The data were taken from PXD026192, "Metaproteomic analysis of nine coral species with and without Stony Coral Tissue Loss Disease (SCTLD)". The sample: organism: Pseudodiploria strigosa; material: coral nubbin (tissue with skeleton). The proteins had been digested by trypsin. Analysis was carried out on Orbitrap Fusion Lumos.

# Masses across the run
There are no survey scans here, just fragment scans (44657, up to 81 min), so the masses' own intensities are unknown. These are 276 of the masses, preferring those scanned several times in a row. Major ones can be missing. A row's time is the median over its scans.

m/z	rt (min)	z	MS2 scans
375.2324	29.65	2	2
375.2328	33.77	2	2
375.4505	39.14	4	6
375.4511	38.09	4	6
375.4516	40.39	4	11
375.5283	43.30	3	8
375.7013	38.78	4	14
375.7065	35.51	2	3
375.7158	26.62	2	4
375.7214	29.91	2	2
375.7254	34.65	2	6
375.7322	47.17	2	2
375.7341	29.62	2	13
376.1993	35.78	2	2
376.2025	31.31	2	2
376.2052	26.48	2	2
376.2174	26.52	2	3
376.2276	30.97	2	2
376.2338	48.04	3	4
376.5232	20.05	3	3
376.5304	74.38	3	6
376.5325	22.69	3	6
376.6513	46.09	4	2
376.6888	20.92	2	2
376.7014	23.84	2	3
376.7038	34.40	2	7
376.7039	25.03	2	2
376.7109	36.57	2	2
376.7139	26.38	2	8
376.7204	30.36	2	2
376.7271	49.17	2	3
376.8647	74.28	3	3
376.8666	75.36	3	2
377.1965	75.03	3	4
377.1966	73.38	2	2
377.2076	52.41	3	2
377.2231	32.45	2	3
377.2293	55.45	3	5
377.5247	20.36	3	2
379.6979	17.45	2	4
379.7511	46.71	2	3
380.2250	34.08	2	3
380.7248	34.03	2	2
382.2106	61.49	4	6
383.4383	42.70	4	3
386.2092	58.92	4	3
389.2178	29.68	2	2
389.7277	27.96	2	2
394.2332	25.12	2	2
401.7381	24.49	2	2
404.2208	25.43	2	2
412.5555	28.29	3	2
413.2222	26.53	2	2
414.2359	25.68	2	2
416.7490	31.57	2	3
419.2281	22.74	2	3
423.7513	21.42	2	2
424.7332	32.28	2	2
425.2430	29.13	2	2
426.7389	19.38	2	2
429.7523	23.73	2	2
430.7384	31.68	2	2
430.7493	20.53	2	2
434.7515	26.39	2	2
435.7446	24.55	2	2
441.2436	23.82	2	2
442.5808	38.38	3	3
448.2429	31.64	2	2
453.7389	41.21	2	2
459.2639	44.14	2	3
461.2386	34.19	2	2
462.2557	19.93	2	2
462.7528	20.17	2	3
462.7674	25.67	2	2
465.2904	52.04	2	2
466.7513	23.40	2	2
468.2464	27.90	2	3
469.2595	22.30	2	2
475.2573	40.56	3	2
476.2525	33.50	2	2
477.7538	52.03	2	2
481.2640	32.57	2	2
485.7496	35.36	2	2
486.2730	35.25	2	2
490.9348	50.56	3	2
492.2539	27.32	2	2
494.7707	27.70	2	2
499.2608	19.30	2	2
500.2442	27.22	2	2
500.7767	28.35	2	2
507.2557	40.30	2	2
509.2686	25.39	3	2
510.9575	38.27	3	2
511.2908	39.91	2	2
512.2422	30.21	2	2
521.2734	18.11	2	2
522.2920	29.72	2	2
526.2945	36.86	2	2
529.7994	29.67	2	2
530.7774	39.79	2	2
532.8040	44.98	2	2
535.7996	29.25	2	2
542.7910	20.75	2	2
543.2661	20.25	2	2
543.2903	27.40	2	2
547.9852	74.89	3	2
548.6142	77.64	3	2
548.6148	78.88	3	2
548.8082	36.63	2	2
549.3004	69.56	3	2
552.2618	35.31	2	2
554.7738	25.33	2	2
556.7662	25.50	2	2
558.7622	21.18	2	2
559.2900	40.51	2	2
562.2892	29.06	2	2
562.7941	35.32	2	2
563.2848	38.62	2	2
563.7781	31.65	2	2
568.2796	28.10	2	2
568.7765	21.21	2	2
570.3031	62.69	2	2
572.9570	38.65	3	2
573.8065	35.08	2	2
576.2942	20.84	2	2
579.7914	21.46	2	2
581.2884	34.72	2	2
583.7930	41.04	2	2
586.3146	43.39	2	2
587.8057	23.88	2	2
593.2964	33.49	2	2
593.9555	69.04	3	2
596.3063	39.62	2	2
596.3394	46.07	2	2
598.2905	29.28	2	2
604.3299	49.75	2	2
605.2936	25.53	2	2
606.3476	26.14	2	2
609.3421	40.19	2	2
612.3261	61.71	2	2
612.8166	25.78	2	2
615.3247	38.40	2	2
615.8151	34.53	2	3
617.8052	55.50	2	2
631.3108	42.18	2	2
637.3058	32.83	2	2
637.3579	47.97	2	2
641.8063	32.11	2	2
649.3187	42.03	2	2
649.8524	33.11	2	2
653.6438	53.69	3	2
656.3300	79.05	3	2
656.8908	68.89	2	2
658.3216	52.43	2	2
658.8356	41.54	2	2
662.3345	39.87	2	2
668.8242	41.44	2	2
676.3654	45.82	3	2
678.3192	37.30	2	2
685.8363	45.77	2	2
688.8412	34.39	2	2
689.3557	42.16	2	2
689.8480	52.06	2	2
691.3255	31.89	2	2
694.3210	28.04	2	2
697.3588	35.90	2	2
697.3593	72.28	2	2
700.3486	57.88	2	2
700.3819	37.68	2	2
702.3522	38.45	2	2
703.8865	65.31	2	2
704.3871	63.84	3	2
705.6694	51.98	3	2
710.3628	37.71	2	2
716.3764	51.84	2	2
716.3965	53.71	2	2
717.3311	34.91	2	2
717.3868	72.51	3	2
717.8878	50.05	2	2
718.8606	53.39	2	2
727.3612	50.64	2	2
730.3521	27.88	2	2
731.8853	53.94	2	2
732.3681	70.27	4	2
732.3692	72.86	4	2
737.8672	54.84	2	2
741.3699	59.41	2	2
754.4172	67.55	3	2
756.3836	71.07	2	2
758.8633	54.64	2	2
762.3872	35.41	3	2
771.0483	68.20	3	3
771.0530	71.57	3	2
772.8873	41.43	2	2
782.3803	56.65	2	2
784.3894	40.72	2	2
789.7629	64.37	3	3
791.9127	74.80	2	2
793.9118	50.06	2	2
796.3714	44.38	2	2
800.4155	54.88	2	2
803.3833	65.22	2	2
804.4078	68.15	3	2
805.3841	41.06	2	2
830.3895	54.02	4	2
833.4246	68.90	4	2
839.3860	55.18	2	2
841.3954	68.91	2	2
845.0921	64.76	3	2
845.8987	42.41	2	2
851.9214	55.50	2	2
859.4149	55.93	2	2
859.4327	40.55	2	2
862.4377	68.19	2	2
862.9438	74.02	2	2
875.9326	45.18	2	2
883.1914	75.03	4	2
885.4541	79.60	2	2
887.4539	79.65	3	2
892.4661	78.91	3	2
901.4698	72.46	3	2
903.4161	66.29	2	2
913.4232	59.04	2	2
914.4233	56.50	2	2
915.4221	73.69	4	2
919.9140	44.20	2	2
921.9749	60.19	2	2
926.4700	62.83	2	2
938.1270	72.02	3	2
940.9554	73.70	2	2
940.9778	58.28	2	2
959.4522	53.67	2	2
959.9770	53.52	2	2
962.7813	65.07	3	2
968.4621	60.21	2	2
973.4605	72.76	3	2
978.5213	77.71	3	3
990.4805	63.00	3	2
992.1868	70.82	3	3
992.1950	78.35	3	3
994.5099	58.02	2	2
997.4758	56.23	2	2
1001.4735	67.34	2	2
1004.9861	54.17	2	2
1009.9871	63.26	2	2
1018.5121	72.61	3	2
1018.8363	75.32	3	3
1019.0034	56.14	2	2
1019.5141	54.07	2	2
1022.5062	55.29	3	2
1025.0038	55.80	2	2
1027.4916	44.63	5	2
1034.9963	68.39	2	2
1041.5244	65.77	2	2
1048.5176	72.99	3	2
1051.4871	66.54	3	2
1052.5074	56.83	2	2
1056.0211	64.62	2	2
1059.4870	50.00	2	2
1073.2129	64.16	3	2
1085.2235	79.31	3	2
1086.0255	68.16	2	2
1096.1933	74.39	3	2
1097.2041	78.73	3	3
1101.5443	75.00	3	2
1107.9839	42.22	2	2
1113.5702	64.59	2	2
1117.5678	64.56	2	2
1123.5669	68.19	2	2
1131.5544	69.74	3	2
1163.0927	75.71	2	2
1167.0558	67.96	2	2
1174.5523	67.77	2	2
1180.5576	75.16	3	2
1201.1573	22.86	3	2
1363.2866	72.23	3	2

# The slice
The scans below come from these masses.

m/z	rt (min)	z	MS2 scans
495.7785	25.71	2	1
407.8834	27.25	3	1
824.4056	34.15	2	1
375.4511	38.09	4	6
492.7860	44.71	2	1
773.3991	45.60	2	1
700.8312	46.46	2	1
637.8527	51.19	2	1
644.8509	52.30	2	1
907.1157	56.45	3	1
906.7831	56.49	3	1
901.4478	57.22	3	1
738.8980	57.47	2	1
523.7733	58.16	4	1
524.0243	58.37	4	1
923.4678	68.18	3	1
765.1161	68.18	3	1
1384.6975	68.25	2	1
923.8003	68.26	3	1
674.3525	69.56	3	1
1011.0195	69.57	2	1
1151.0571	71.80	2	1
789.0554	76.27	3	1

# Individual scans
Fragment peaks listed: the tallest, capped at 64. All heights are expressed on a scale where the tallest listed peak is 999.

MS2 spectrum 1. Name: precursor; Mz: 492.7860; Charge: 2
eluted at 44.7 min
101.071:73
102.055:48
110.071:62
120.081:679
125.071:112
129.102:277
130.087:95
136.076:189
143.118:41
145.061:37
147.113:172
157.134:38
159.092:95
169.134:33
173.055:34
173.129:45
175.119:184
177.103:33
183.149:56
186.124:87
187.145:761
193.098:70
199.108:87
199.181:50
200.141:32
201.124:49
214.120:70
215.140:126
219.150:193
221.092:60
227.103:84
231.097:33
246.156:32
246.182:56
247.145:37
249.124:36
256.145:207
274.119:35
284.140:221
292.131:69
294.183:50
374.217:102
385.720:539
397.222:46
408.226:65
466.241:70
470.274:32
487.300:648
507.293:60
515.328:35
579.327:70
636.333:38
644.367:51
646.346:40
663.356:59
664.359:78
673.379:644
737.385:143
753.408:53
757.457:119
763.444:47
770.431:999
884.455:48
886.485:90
Peptide: TLPWLQAR, 99%
Ions assigned:
y6	770.43
a2	187.15
y4	487.30
y5	673.38
y6^2	385.72
internal-PW	284.14
internal-PW-CO	256.15
y1	175.12
b2	215.14
y3	374.22
immonium W	159.09
immonium Q	101.07
y6-NH3	753.41
b3-H2O	294.18
internal-LPW	397.22
y4-NH3	470.27
y2	246.16

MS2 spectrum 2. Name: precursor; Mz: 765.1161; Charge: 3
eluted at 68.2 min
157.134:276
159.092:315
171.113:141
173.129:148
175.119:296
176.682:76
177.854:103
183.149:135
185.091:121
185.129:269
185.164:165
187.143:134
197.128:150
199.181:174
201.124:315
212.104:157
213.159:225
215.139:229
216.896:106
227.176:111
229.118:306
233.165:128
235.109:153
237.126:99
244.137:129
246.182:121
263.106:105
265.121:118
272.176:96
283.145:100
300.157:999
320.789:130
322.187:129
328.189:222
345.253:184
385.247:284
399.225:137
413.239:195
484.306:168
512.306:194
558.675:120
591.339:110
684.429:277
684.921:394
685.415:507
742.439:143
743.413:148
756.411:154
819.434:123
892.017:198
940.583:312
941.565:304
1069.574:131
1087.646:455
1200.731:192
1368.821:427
Peptide: LADLVLWNPALFGAKPEIVVK, 99%
Ions assigned:
b3	300.16
y10	1087.65
y13	1368.82
y13^2	684.92
immonium W	159.09
internal-DL-CO	201.12
y9	940.58
internal-DL	229.12
a4	385.25
y6	684.43
a2	157.13
b2	185.13
internal-LV	213.16
internal-DLV	328.19
b4	413.24
b5	512.31
y11	1200.73
y3	345.25
internal-LV-CO	185.16
internal-NP	212.10
y3^2	173.13
internal-ADLV	399.23
y2	246.18

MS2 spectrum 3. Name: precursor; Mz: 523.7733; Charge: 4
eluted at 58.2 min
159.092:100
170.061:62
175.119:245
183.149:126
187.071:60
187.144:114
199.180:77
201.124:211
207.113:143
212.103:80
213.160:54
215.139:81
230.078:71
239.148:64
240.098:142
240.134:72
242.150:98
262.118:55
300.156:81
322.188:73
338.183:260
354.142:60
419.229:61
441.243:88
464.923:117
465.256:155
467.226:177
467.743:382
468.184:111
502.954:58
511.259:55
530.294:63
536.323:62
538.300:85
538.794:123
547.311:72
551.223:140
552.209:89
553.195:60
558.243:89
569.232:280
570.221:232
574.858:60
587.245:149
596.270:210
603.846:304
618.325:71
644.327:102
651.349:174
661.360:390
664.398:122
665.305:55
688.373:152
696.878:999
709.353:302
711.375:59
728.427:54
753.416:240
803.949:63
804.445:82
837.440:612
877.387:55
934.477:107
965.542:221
Peptide: QQDNTLADLQKKLEEYR, 99%
Ions assigned:
y11^2	696.88
y6	837.44
y10^2	661.36
y9^2	603.85
y5	709.35
b5-H2O	569.23
y2	338.18
y1	175.12
y12^2	753.42
b5-NH3	570.22
y7	965.54
y4	596.27
y3	467.23
y11^3 iso1	465.26
y11-NH3^2	688.37
b5	587.25
b2-NH3	240.10
y8-NH3^2	538.79
y11^3	464.92
internal-TL-CO	187.14
b4-H2O	468.18
internal-LQ	242.15
y10^3	441.24
y8-H2O^2	538.30
y13^2 iso1	804.45
internal-TL	215.14
internal-LAD	300.16
y8^2	547.31
internal-DN	230.08
y13^2	803.95
y6^2	419.23
b3-H2O	354.14
internal-AD	187.07

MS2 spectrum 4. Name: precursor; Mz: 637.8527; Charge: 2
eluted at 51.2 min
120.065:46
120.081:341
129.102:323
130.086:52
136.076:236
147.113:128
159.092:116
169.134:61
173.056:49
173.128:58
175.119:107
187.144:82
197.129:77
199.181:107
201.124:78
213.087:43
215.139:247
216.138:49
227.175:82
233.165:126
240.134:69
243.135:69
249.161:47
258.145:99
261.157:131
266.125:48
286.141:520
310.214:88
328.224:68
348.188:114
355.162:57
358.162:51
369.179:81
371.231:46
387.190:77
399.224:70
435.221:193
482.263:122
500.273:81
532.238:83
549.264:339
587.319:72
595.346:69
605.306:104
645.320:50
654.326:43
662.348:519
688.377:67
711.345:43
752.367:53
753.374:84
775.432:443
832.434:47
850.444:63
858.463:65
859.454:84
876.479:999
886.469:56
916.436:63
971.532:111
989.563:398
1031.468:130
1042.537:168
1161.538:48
Peptide: none found

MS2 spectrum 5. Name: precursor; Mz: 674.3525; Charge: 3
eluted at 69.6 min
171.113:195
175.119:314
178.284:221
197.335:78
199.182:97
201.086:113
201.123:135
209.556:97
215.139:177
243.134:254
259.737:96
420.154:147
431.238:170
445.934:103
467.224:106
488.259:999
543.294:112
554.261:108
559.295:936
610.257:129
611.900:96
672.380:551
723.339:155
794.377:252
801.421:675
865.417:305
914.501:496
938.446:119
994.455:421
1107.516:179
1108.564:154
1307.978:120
Peptide: AVM[Oxidation]EYLAAEILELAGNAAR, 99%
Ions assigned:
y5	488.26
y6	559.30
y8	801.42
y7	672.38
y9	914.50
b9	994.46
y1	175.12
b8	865.42
internal-EI	243.13
b7	794.38
b2	171.11
internal-EI-CO	215.14
y4	431.24
b6	723.34
b5	610.26
internal-AE	201.09

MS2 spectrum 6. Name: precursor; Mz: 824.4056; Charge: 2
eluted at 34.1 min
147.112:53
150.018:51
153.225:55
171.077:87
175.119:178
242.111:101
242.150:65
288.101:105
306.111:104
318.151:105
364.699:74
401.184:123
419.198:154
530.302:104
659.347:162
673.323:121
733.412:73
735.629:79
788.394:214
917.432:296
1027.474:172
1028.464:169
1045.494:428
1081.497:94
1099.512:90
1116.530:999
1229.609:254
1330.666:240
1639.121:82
Peptide: unassigned

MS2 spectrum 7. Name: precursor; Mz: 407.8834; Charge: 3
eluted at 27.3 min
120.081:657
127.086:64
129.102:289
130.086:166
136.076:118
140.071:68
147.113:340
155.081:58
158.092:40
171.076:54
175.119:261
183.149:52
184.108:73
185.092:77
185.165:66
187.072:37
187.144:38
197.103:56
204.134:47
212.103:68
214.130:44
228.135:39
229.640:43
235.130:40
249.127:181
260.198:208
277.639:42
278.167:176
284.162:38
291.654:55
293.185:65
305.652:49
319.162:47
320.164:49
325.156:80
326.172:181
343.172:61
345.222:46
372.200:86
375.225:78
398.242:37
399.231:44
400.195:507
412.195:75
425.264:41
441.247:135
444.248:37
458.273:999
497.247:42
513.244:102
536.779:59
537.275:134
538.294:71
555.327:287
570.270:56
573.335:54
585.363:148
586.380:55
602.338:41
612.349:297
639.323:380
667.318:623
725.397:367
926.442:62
Peptide: GREGPP[Oxidation]GPP[Oxidation]GLR, 75%; or anything else, 25%
Ions assigned:
y4	458.27
b7	667.32
b4	400.20
a7	639.32
y7	725.40
y6	612.35
y5	555.33
y1	175.12
b5^2	249.13
y5^2	278.17
y4-NH3	441.25
a4	372.20
internal-GP-CO	127.09
b3	343.17
internal-GP	155.08
b2-NH3	197.10
internal-P[Oxidation]G	171.08
b6^2	305.65
y3	345.22
b2	214.13
y4^2	229.64
b5	497.25
y1-NH3	158.09
internal-P[Oxidation]GL	284.16
internal-EG	187.07

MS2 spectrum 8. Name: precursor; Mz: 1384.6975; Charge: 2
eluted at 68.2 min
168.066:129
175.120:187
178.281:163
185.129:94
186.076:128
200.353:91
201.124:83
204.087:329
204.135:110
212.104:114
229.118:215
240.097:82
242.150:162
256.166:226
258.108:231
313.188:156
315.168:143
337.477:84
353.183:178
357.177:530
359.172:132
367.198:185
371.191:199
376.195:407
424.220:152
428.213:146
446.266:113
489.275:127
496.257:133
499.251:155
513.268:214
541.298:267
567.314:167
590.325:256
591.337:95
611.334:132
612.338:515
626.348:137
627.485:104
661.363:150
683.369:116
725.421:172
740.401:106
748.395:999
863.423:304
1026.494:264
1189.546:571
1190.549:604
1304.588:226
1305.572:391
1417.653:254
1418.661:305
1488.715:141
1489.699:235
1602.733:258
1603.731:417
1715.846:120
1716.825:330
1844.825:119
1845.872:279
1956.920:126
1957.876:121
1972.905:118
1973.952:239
Peptide: VEQIAAIAQELNALDYYDSATINSR, 98%
Ions assigned:
y7	748.40
y10 iso1	1190.55
y10	1189.55
b3	357.18
b6	612.34
y14 iso1	1603.73
y3	376.20
y12 iso1	1418.66
y8	863.42
b5	541.30
y9	1026.49
y14	1602.73
y5	590.33
y12	1417.65
internal-EQ	258.11
internal-IAA	256.17
y11	1304.59
b2	229.12
internal-EQI	371.19
y1	175.12
internal-EQI-H2O	353.18
b7	725.42
internal-QI	242.15
internal-QIA	313.19
y6	661.36
internal-ELNA	428.21
internal-INS	315.17
y13	1488.72
y3-NH3	359.17
y4	489.28
y15	1715.85
y17	1972.91
internal-IA	185.13
a2	201.12
internal-EQ-H2O	240.10

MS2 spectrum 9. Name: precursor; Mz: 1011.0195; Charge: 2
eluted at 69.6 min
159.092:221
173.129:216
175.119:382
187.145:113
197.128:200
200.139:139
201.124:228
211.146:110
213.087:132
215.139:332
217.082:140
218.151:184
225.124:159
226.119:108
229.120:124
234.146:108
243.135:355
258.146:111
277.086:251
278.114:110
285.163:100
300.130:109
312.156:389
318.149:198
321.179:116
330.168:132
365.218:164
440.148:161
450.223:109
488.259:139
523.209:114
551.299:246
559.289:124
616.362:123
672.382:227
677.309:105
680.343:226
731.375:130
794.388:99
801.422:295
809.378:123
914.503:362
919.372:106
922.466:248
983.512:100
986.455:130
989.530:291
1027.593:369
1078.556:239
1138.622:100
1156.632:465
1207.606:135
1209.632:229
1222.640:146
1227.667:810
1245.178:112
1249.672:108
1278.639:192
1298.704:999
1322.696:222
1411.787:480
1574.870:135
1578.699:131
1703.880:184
The same neutral mass as scan 5, at another charge and at about the same time. Recurring here: scan 5's b7, y1, y5, y6, y7, y8 and y9.
Peptide: AVM[Oxidation]EYLAAEILELAGNAAR, 99%
Ions assigned:
y13	1298.70
y12	1227.67
y14	1411.79
y11	1156.63
y1	175.12
y10	1027.59
y9	914.50
y8	801.42
y7	672.38
b3	318.15
y16	1703.88
internal-M[Oxidation]EY	440.15
y5	488.26
y15	1574.87
y6	559.29
y11-H2O	1138.62
b7	794.39

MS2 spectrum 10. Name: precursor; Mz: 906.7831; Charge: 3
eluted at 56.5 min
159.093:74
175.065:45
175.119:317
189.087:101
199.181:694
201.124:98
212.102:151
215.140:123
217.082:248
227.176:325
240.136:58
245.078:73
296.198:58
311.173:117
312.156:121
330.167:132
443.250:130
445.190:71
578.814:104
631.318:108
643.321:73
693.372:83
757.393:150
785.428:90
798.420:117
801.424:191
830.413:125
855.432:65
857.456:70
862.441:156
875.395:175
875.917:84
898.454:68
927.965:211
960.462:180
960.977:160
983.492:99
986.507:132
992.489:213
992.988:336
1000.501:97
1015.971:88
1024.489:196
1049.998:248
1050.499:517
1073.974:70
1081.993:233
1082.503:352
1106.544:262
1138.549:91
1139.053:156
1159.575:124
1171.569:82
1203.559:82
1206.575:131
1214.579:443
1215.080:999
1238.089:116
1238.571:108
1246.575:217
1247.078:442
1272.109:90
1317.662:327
Peptide: IISEIDEMQM[Oxidation]QVERAQGLANAAER, 80%; or IISEIDEM[Oxidation]QMQVERAQGLANAAER, 10%
Ions assigned under the best match:
y22-CH4SO^2 iso1	1215.08
a2	199.18
y19-CH4SO^2 iso1	1050.50
y22-CH4SO^2	1214.58
y22^2 iso1	1247.08
y19^2 iso1	1082.50
y18-CH4SO^2 iso1	992.99
b2	227.18
y1	175.12
y20-CH4SO^2	1106.54
y19-CH4SO^2	1050.00
y19^2	1081.99
y22^2	1246.58
y18-CH4SO^2	992.49
y18^2	1024.49
y8	801.42
y20^2 iso1	1139.05
internal-ISE	330.17
b4	443.25
y15^2	830.41
internal-ISE-H2O	312.16
y15-CH4SO^2	798.42
y6	631.32
y11^2	578.81
y10-NH3	983.49
y10	1000.50
y20^2	1138.55
y18-NH3^2	1015.97
internal-SEID	445.19
b3-H2O	296.20

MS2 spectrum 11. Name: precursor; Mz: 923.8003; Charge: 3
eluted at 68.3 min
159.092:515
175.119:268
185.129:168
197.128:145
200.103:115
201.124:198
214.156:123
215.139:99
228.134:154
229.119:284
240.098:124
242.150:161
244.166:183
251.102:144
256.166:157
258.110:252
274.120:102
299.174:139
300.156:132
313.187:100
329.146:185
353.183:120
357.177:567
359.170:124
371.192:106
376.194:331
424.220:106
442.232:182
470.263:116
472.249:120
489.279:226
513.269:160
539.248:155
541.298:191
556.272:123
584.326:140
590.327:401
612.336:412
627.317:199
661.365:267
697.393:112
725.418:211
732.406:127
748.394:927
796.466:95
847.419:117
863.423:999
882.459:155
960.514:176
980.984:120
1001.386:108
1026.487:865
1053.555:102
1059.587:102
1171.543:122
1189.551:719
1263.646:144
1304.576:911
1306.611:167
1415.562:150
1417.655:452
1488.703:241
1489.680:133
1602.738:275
Peptide: VEQIAAIAQELNALDYYDSATINSR via the M+1 peak, 99%
Ions assigned:
y8	863.42
y7	748.39
y11	1304.58
y9	1026.49
y10	1189.55
b3	357.18
y12	1417.66
b6	612.34
y5	590.33
y3	376.19
b2	229.12
y14	1602.74
y1	175.12
y6	661.37
internal-EQ	258.11
y13	1488.70
y4	489.28
b7	725.42
a2	201.12
b5	541.30
internal-AQE	329.15
internal-EQIA	442.23
internal-IA	185.13
internal-QI	242.15
internal-IAA	256.17
internal-LN	228.13
internal-TI-H2O	197.13
internal-LNA	299.17
internal-ALD	300.16
y3-NH3	359.17
internal-EQ-H2O	240.10
internal-QI-CO	214.16
y10-H2O	1171.54
internal-EQI-H2O	353.18
y4-NH3	472.25
b4	470.26
internal-AQ	200.10
internal-EQI	371.19
b10	1053.56
internal-QIA	313.19
internal-TI	215.14

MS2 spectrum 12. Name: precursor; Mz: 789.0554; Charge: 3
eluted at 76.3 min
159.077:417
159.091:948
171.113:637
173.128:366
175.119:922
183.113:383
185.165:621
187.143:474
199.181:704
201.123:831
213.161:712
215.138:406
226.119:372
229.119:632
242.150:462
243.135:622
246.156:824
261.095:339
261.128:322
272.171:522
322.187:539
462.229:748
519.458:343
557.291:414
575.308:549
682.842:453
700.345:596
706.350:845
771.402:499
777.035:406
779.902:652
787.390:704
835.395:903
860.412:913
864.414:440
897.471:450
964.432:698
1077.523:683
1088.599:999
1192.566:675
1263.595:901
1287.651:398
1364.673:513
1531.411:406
Peptide: KLEGEMATLQADLEEMLSEAR via the M+1 peak, 99%
Ions assigned:
y1	175.12
b8	860.41
y7	835.40
y11	1263.60
y6	706.35
y2	246.16
y4	462.23
y8	964.43
y9	1077.52
y10	1192.57
y5	575.31
b5	557.29
b12	1287.65

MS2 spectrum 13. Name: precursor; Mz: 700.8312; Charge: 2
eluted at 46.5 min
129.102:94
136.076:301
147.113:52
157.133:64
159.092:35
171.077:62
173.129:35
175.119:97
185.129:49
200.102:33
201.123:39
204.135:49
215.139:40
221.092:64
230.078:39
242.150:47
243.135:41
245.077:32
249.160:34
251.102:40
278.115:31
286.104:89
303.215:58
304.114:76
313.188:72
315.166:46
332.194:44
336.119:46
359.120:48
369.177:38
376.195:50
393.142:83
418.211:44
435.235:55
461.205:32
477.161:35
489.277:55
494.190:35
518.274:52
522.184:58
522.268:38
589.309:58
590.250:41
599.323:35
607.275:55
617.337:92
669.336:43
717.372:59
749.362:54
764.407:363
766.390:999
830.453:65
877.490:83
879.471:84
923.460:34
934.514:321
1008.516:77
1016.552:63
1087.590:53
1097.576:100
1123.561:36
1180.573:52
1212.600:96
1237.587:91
Peptide: YGGDEIPFSPYR, 99%
Ions assigned:
y6	766.39
immonium Y	136.08
y1	175.12
y11	1237.59
y7	879.47
b4	393.14
y8	1008.52
b2	221.09
b5	522.18
y3	435.24
y6-NH3	749.36
y10	1180.57
internal-GGDE	359.12
y3-NH3	418.21
y5	669.34
internal-EI	243.14
internal-EI-CO	215.14
internal-GGD	230.08
y4	522.27
a5	494.19
internal-DE	245.08
b3	278.12
Apparently also in the isolation window: STDYGIFQINSR, 2+, precursor 700.85. Ions: b3 304.11, y3 376.20, y4 489.28, y5 617.34, y6 764.41, y7 877.49, y8 934.51, y9 1097.58, y10 1212.60

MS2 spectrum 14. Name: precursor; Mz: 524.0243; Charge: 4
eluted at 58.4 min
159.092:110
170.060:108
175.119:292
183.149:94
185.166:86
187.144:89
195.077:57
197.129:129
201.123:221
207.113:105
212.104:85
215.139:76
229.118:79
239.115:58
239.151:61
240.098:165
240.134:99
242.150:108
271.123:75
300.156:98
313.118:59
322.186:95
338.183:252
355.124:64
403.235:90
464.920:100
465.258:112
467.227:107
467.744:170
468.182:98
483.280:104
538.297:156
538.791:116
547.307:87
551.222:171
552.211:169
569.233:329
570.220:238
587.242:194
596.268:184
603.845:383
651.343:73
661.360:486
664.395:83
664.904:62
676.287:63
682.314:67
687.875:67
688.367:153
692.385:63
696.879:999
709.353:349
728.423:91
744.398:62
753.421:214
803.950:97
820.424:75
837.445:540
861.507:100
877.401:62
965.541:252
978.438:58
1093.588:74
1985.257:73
Peptide: QQDNTLADLQKKLEEYR via the M+1 peak, 99%
Ions assigned:
y11^2	696.88
y6	837.45
y10^2	661.36
y9^2	603.85
y5	709.35
b5-H2O	569.23
y1	175.12
y7	965.54
y2	338.18
b5-NH3	570.22
internal-DL-CO	201.12
y12^2	753.42
b5	587.24
y4	596.27
b2-NH3	240.10
y8-H2O^2	538.30
y11-NH3^2	688.37
internal-TL-H2O	197.13
y8-NH3^2	538.79
y11^3 iso1	465.26
internal-LQ	242.15
y3	467.23
y7^2	483.28
y11^3	464.92
internal-LAD	300.16
b4-H2O	468.18
y13^2	803.95
internal-TL-CO	187.14
y8^2	547.31
internal-DL	229.12
internal-TL	215.14
y6-NH3	820.42
y8	1093.59
y11-H2O^2	687.88
b6-H2O	682.31
b3-NH3	355.12
b2-H2O	239.12

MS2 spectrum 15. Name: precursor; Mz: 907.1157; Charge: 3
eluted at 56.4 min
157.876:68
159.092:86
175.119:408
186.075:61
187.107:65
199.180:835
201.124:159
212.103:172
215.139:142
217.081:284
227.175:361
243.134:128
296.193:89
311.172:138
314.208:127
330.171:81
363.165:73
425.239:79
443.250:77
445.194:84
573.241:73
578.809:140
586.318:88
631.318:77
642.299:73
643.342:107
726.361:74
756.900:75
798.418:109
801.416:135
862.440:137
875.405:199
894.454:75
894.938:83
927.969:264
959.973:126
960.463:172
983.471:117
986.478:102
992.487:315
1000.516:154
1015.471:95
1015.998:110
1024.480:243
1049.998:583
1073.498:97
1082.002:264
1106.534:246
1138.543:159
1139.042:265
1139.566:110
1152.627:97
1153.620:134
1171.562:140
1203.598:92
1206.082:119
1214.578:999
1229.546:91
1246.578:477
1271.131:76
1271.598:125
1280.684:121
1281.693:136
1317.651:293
Peptide: IISEIDEMQM[Oxidation]QVERAQGLANAAER via the M+1 peak, 80%; or IISEIDEM[Oxidation]QMQVERAQGLANAAER via the M+1 peak, 15%
Ions assigned under the best match:
y22-CH4SO^2	1214.58
a2	199.18
y19-CH4SO^2	1050.00
y22^2	1246.58
y1	175.12
b2	227.18
y18-CH4SO^2	992.49
y20^2 iso1	1139.04
y17-CH4SO^2	927.97
y19^2	1082.00
y18^2	1024.48
y20^2	1138.54
y10	1000.52
y11^2	578.81
y16-CH4SO^2	862.44
y8	801.42
b3	314.21
y17^2	959.97
y12^2	643.34
y19-NH3^2	1073.50
y18-H2O^2	1015.47
b3-H2O	296.19
internal-SEID	445.19
b4-H2O	425.24
b4	443.25
y6	631.32
y14^2	756.90
y16^2	894.45

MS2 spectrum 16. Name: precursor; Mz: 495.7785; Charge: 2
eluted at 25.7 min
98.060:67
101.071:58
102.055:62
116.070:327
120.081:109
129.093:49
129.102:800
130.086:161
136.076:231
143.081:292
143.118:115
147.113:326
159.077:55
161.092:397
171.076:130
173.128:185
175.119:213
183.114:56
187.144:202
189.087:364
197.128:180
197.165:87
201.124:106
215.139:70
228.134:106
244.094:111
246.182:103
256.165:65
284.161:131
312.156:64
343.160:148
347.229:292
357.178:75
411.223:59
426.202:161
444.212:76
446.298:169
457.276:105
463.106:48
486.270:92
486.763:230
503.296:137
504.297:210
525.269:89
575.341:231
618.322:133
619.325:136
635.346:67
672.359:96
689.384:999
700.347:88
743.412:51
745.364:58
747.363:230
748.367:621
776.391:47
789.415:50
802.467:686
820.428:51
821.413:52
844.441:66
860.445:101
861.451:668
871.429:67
Peptide: STINEVTVK, 99%
Ions assigned:
y6	689.38
y1-H2O	129.10
y7	802.47
a2	161.09
b2	189.09
y1	147.11
y3	347.23
y5	575.34
y4	446.30
y1-NH3	130.09
internal-NEV	343.16
b3-H2O	284.16
b2-H2O	171.08
y2	246.18
y6-NH3	672.36
internal-NEVT	444.21
internal-INE	357.18
y4-NH3^2	215.14
b8	844.44
immonium E	102.06

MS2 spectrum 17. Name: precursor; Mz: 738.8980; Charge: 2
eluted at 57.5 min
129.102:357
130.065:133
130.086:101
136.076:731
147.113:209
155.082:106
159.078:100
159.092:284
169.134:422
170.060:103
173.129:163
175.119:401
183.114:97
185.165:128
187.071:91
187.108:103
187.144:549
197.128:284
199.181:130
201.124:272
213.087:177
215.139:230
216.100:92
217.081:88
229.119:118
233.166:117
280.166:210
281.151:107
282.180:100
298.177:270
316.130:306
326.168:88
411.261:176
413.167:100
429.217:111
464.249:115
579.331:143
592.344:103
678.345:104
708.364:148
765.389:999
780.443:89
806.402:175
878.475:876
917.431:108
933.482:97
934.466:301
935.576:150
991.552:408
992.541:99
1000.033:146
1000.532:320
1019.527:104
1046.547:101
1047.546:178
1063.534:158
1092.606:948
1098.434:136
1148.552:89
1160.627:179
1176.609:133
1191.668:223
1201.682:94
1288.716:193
Peptide: GMPVTLIGESVFAR, 99%
Ions assigned:
y7	765.39
y10	1092.61
y8	878.48
y9	991.55
y1	175.12
internal-PVT	298.18
y11	1191.67
internal-PVT-H2O	280.17
y12	1288.72
internal-PVTL	411.26
y6	708.36
y5	579.33
internal-MPVT	429.22

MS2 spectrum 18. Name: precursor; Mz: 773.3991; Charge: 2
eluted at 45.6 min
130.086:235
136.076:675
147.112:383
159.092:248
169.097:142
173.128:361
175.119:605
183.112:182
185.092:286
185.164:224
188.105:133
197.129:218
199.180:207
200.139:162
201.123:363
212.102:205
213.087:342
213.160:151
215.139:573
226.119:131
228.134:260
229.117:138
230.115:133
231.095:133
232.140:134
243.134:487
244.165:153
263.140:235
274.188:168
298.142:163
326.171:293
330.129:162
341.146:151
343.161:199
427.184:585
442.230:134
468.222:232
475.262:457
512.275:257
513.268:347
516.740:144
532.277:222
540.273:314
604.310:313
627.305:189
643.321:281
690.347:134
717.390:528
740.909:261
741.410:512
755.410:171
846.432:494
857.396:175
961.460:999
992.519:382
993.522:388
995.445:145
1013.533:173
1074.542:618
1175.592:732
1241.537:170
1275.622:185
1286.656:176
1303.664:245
Peptide: LEQTLDELEGSVGR, 90%
Ions assigned:
y9	961.46
y11	1175.59
y10	1074.54
y1	175.12
a2	215.14
y7	717.39
y8	846.43
b2	243.13
y5	475.26
y6	604.31
y12-H2O^2	643.32
y2	232.14

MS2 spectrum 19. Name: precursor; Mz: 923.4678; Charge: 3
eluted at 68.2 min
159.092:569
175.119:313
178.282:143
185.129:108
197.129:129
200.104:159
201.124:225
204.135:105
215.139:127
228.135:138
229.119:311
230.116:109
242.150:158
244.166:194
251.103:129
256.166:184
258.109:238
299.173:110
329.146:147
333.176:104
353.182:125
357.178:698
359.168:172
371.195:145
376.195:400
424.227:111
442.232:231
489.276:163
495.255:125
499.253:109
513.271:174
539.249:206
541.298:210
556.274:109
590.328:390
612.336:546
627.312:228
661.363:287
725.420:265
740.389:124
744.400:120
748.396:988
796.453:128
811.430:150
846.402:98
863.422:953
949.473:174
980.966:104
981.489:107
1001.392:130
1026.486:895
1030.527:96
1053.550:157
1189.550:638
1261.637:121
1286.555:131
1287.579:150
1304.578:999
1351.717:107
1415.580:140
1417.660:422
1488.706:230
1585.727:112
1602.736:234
Same neutral mass as scan 8, at another charge and at about the same time. Recurring here: scan 8's y7, y8, y9, y10, y11, y12, y13 and y14.
Peptide: VEQIAAIAQELNALDYYDSATINSR, 99%
Ions assigned:
y11	1304.58
y7	748.40
y8	863.42
y9	1026.49
b3	357.18
y10	1189.55
b6	612.34
y12	1417.66
y3	376.20
y5	590.33
y1	175.12
b2	229.12
y6	661.36
b7	725.42
internal-EQ	258.11
y14	1602.74
internal-EQIA	442.23
y13	1488.71
a2	201.12
b5	541.30
internal-IAA	256.17
y3-NH3	359.17
y4	489.28
internal-AQ	200.10
internal-QI	242.15
b10	1053.55
internal-AQE	329.15
internal-EQI	371.20
internal-LN	228.14
y11-H2O	1286.56
internal-TI-H2O	197.13
b8	796.45
internal-TI	215.14
internal-EQI-H2O	353.18
y23-H2O^2	1261.64
y14-NH3	1585.73
internal-LNA	299.17
internal-EQ-CO	230.12
internal-IA	185.13
b13	1351.72
y8-NH3	846.40

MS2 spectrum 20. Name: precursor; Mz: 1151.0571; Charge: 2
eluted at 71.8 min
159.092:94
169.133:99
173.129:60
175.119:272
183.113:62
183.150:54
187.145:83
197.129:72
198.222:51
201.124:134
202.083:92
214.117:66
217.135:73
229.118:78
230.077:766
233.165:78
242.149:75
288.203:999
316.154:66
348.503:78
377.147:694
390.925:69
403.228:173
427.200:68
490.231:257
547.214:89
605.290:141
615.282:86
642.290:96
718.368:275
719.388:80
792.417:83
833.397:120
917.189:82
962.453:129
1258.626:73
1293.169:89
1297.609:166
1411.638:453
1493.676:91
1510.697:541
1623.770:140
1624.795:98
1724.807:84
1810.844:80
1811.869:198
Peptide: DNFISTVVNFSTEDISEDIR, 90%
Ions assigned:
y2	288.20
b2	230.08
b3	377.15
y1	175.12
b4	490.23
y16	1811.87
y3	403.23
y14	1623.77
internal-IS	201.12
a2	202.08
y15	1724.81
internal-DI	229.12
internal-VN	214.12
internal-IS-H2O	183.11
internal-IS-CO	173.13

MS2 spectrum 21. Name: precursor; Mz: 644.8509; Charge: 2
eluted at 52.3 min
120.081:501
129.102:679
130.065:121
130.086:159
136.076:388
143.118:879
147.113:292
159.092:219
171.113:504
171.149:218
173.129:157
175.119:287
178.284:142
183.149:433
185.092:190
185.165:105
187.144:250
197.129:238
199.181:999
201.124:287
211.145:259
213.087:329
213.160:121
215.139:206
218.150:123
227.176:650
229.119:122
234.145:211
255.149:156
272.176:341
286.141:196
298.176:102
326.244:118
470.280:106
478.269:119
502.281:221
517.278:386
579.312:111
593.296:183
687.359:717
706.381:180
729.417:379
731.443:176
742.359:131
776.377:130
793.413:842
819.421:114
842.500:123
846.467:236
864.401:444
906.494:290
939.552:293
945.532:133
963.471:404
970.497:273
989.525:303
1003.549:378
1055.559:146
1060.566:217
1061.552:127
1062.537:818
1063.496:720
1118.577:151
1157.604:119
Peptide: GIDPLSLDM[Oxidation]LAK, 90%
Ions assigned:
a2	143.12
y7	793.41
y1-H2O	129.10
b2	171.11
y7-CH4SO	729.42
y9	1003.55
y9-CH4SO	939.55
y1	147.11
y8	906.49
y2-NH3	201.12
y9^2	502.28
b3	286.14
y5	593.30
y6	706.38
y1-NH3	130.09
y10	1118.58
y2	218.15
y8-CH4SO	842.50
y4	478.27
y9-CH4SO^2	470.28
internal-PLS	298.18

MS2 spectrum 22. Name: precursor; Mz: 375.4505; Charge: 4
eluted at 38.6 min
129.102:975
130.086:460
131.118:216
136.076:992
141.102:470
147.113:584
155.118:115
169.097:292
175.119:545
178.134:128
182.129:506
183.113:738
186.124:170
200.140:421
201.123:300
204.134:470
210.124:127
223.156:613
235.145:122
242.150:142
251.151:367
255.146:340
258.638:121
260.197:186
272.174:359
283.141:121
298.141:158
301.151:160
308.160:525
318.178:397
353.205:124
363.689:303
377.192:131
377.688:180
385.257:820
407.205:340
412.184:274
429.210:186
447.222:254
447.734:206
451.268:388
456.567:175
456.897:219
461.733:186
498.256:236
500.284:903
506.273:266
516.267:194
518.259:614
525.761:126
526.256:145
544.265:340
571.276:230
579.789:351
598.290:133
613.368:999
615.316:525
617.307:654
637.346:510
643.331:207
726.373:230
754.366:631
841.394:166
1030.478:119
Peptide: IQVYSRHPAENGK, 99%
Ions assigned:
immonium Y	136.08
y1-H2O	129.10
y5	518.26
y1	147.11
y6^2	308.16
y6	615.32
y2	204.13
y1-NH3	130.09
y3	318.18
y10^2	579.79
internal-YSR	407.21
internal-YSRH	544.27
internal-PAEN	412.18
internal-VYSR	506.27
y4	447.22
y9^2	498.26
y10-NH3^2	571.28
y4-H2O	429.21
y2-H2O	186.12
y3-NH3	301.15
internal-PAE	298.14
b2	242.15
y6-NH3	598.29

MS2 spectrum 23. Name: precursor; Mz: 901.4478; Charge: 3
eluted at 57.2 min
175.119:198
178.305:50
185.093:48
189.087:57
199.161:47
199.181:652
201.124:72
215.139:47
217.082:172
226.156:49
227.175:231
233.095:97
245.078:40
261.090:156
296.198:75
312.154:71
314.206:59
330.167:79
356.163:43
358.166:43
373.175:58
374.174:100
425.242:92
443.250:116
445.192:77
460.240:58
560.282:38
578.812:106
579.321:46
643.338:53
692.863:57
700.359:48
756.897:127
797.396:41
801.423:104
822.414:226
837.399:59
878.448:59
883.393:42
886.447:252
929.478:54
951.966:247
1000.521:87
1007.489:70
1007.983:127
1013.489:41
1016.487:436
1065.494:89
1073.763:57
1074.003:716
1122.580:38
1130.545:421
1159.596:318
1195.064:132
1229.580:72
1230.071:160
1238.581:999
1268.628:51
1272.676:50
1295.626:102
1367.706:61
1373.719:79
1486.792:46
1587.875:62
Peptide: IISEIDEMQMQVERAQGLANAAER, 99%
Ions assigned:
y22^2	1238.58
y19^2	1074.00
a2	199.18
y18^2	1016.49
y20^2	1130.55
y16^2	886.45
y17^2	951.97
b2	227.18
y15^2	822.41
y1	175.12
internal-SE	217.08
y22-NH3^2	1230.07
internal-EM	261.09
y21^2	1195.06
y14^2	756.90
y18-NH3^2	1007.98
b4	443.25
y11^2	578.81
y8	801.42
internal-EM-CO	233.10
b4-H2O	425.24
y19-NH3^2	1065.49
y10	1000.52
internal-ISE	330.17
internal-SEID	445.19
b3-H2O	296.20
internal-IS	201.12
y22-H2O^2	1229.58
internal-ISE-H2O	312.15
y18-H2O^2	1007.49
y13-NH3	1367.71
b3	314.21
internal-SE-CO	189.09
y13^2	692.86
y9	929.48
y12^2	643.34
y12-NH3	1268.63
internal-DE	245.08
y5	560.28

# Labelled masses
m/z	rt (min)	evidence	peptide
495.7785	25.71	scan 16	STINEVTVK
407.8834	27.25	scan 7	GREGPP[Oxidation]GPP[Oxidation]GLR (uncertain)
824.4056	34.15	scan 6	unknown
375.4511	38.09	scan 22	IQVYSRHPAENGK
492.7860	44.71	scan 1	TLPWLQAR
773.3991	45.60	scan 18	LEQTLDELEGSVGR
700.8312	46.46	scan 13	YGGDEIPFSPYR
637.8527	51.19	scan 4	unknown
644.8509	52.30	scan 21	GIDPLSLDM[Oxidation]LAK
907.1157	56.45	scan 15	IISEIDEMQM[Oxidation]QVERAQGLANAAER via the M+1 peak (site uncertain)
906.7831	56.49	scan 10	IISEIDEMQM[Oxidation]QVERAQGLANAAER (site uncertain)
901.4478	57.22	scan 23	IISEIDEMQMQVERAQGLANAAER
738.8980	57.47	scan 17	GMPVTLIGESVFAR
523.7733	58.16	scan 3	QQDNTLADLQKKLEEYR
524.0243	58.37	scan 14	QQDNTLADLQKKLEEYR via the M+1 peak
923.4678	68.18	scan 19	VEQIAAIAQELNALDYYDSATINSR
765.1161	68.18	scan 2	LADLVLWNPALFGAKPEIVVK
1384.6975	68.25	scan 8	VEQIAAIAQELNALDYYDSATINSR
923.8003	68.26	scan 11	VEQIAAIAQELNALDYYDSATINSR via the M+1 peak
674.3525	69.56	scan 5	AVM[Oxidation]EYLAAEILELAGNAAR
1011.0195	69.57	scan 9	AVM[Oxidation]EYLAAEILELAGNAAR
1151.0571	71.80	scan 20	DNFISTVVNFSTEDISEDIR
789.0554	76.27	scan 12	KLEGEMATLQADLEEMLSEAR via the M+1 peak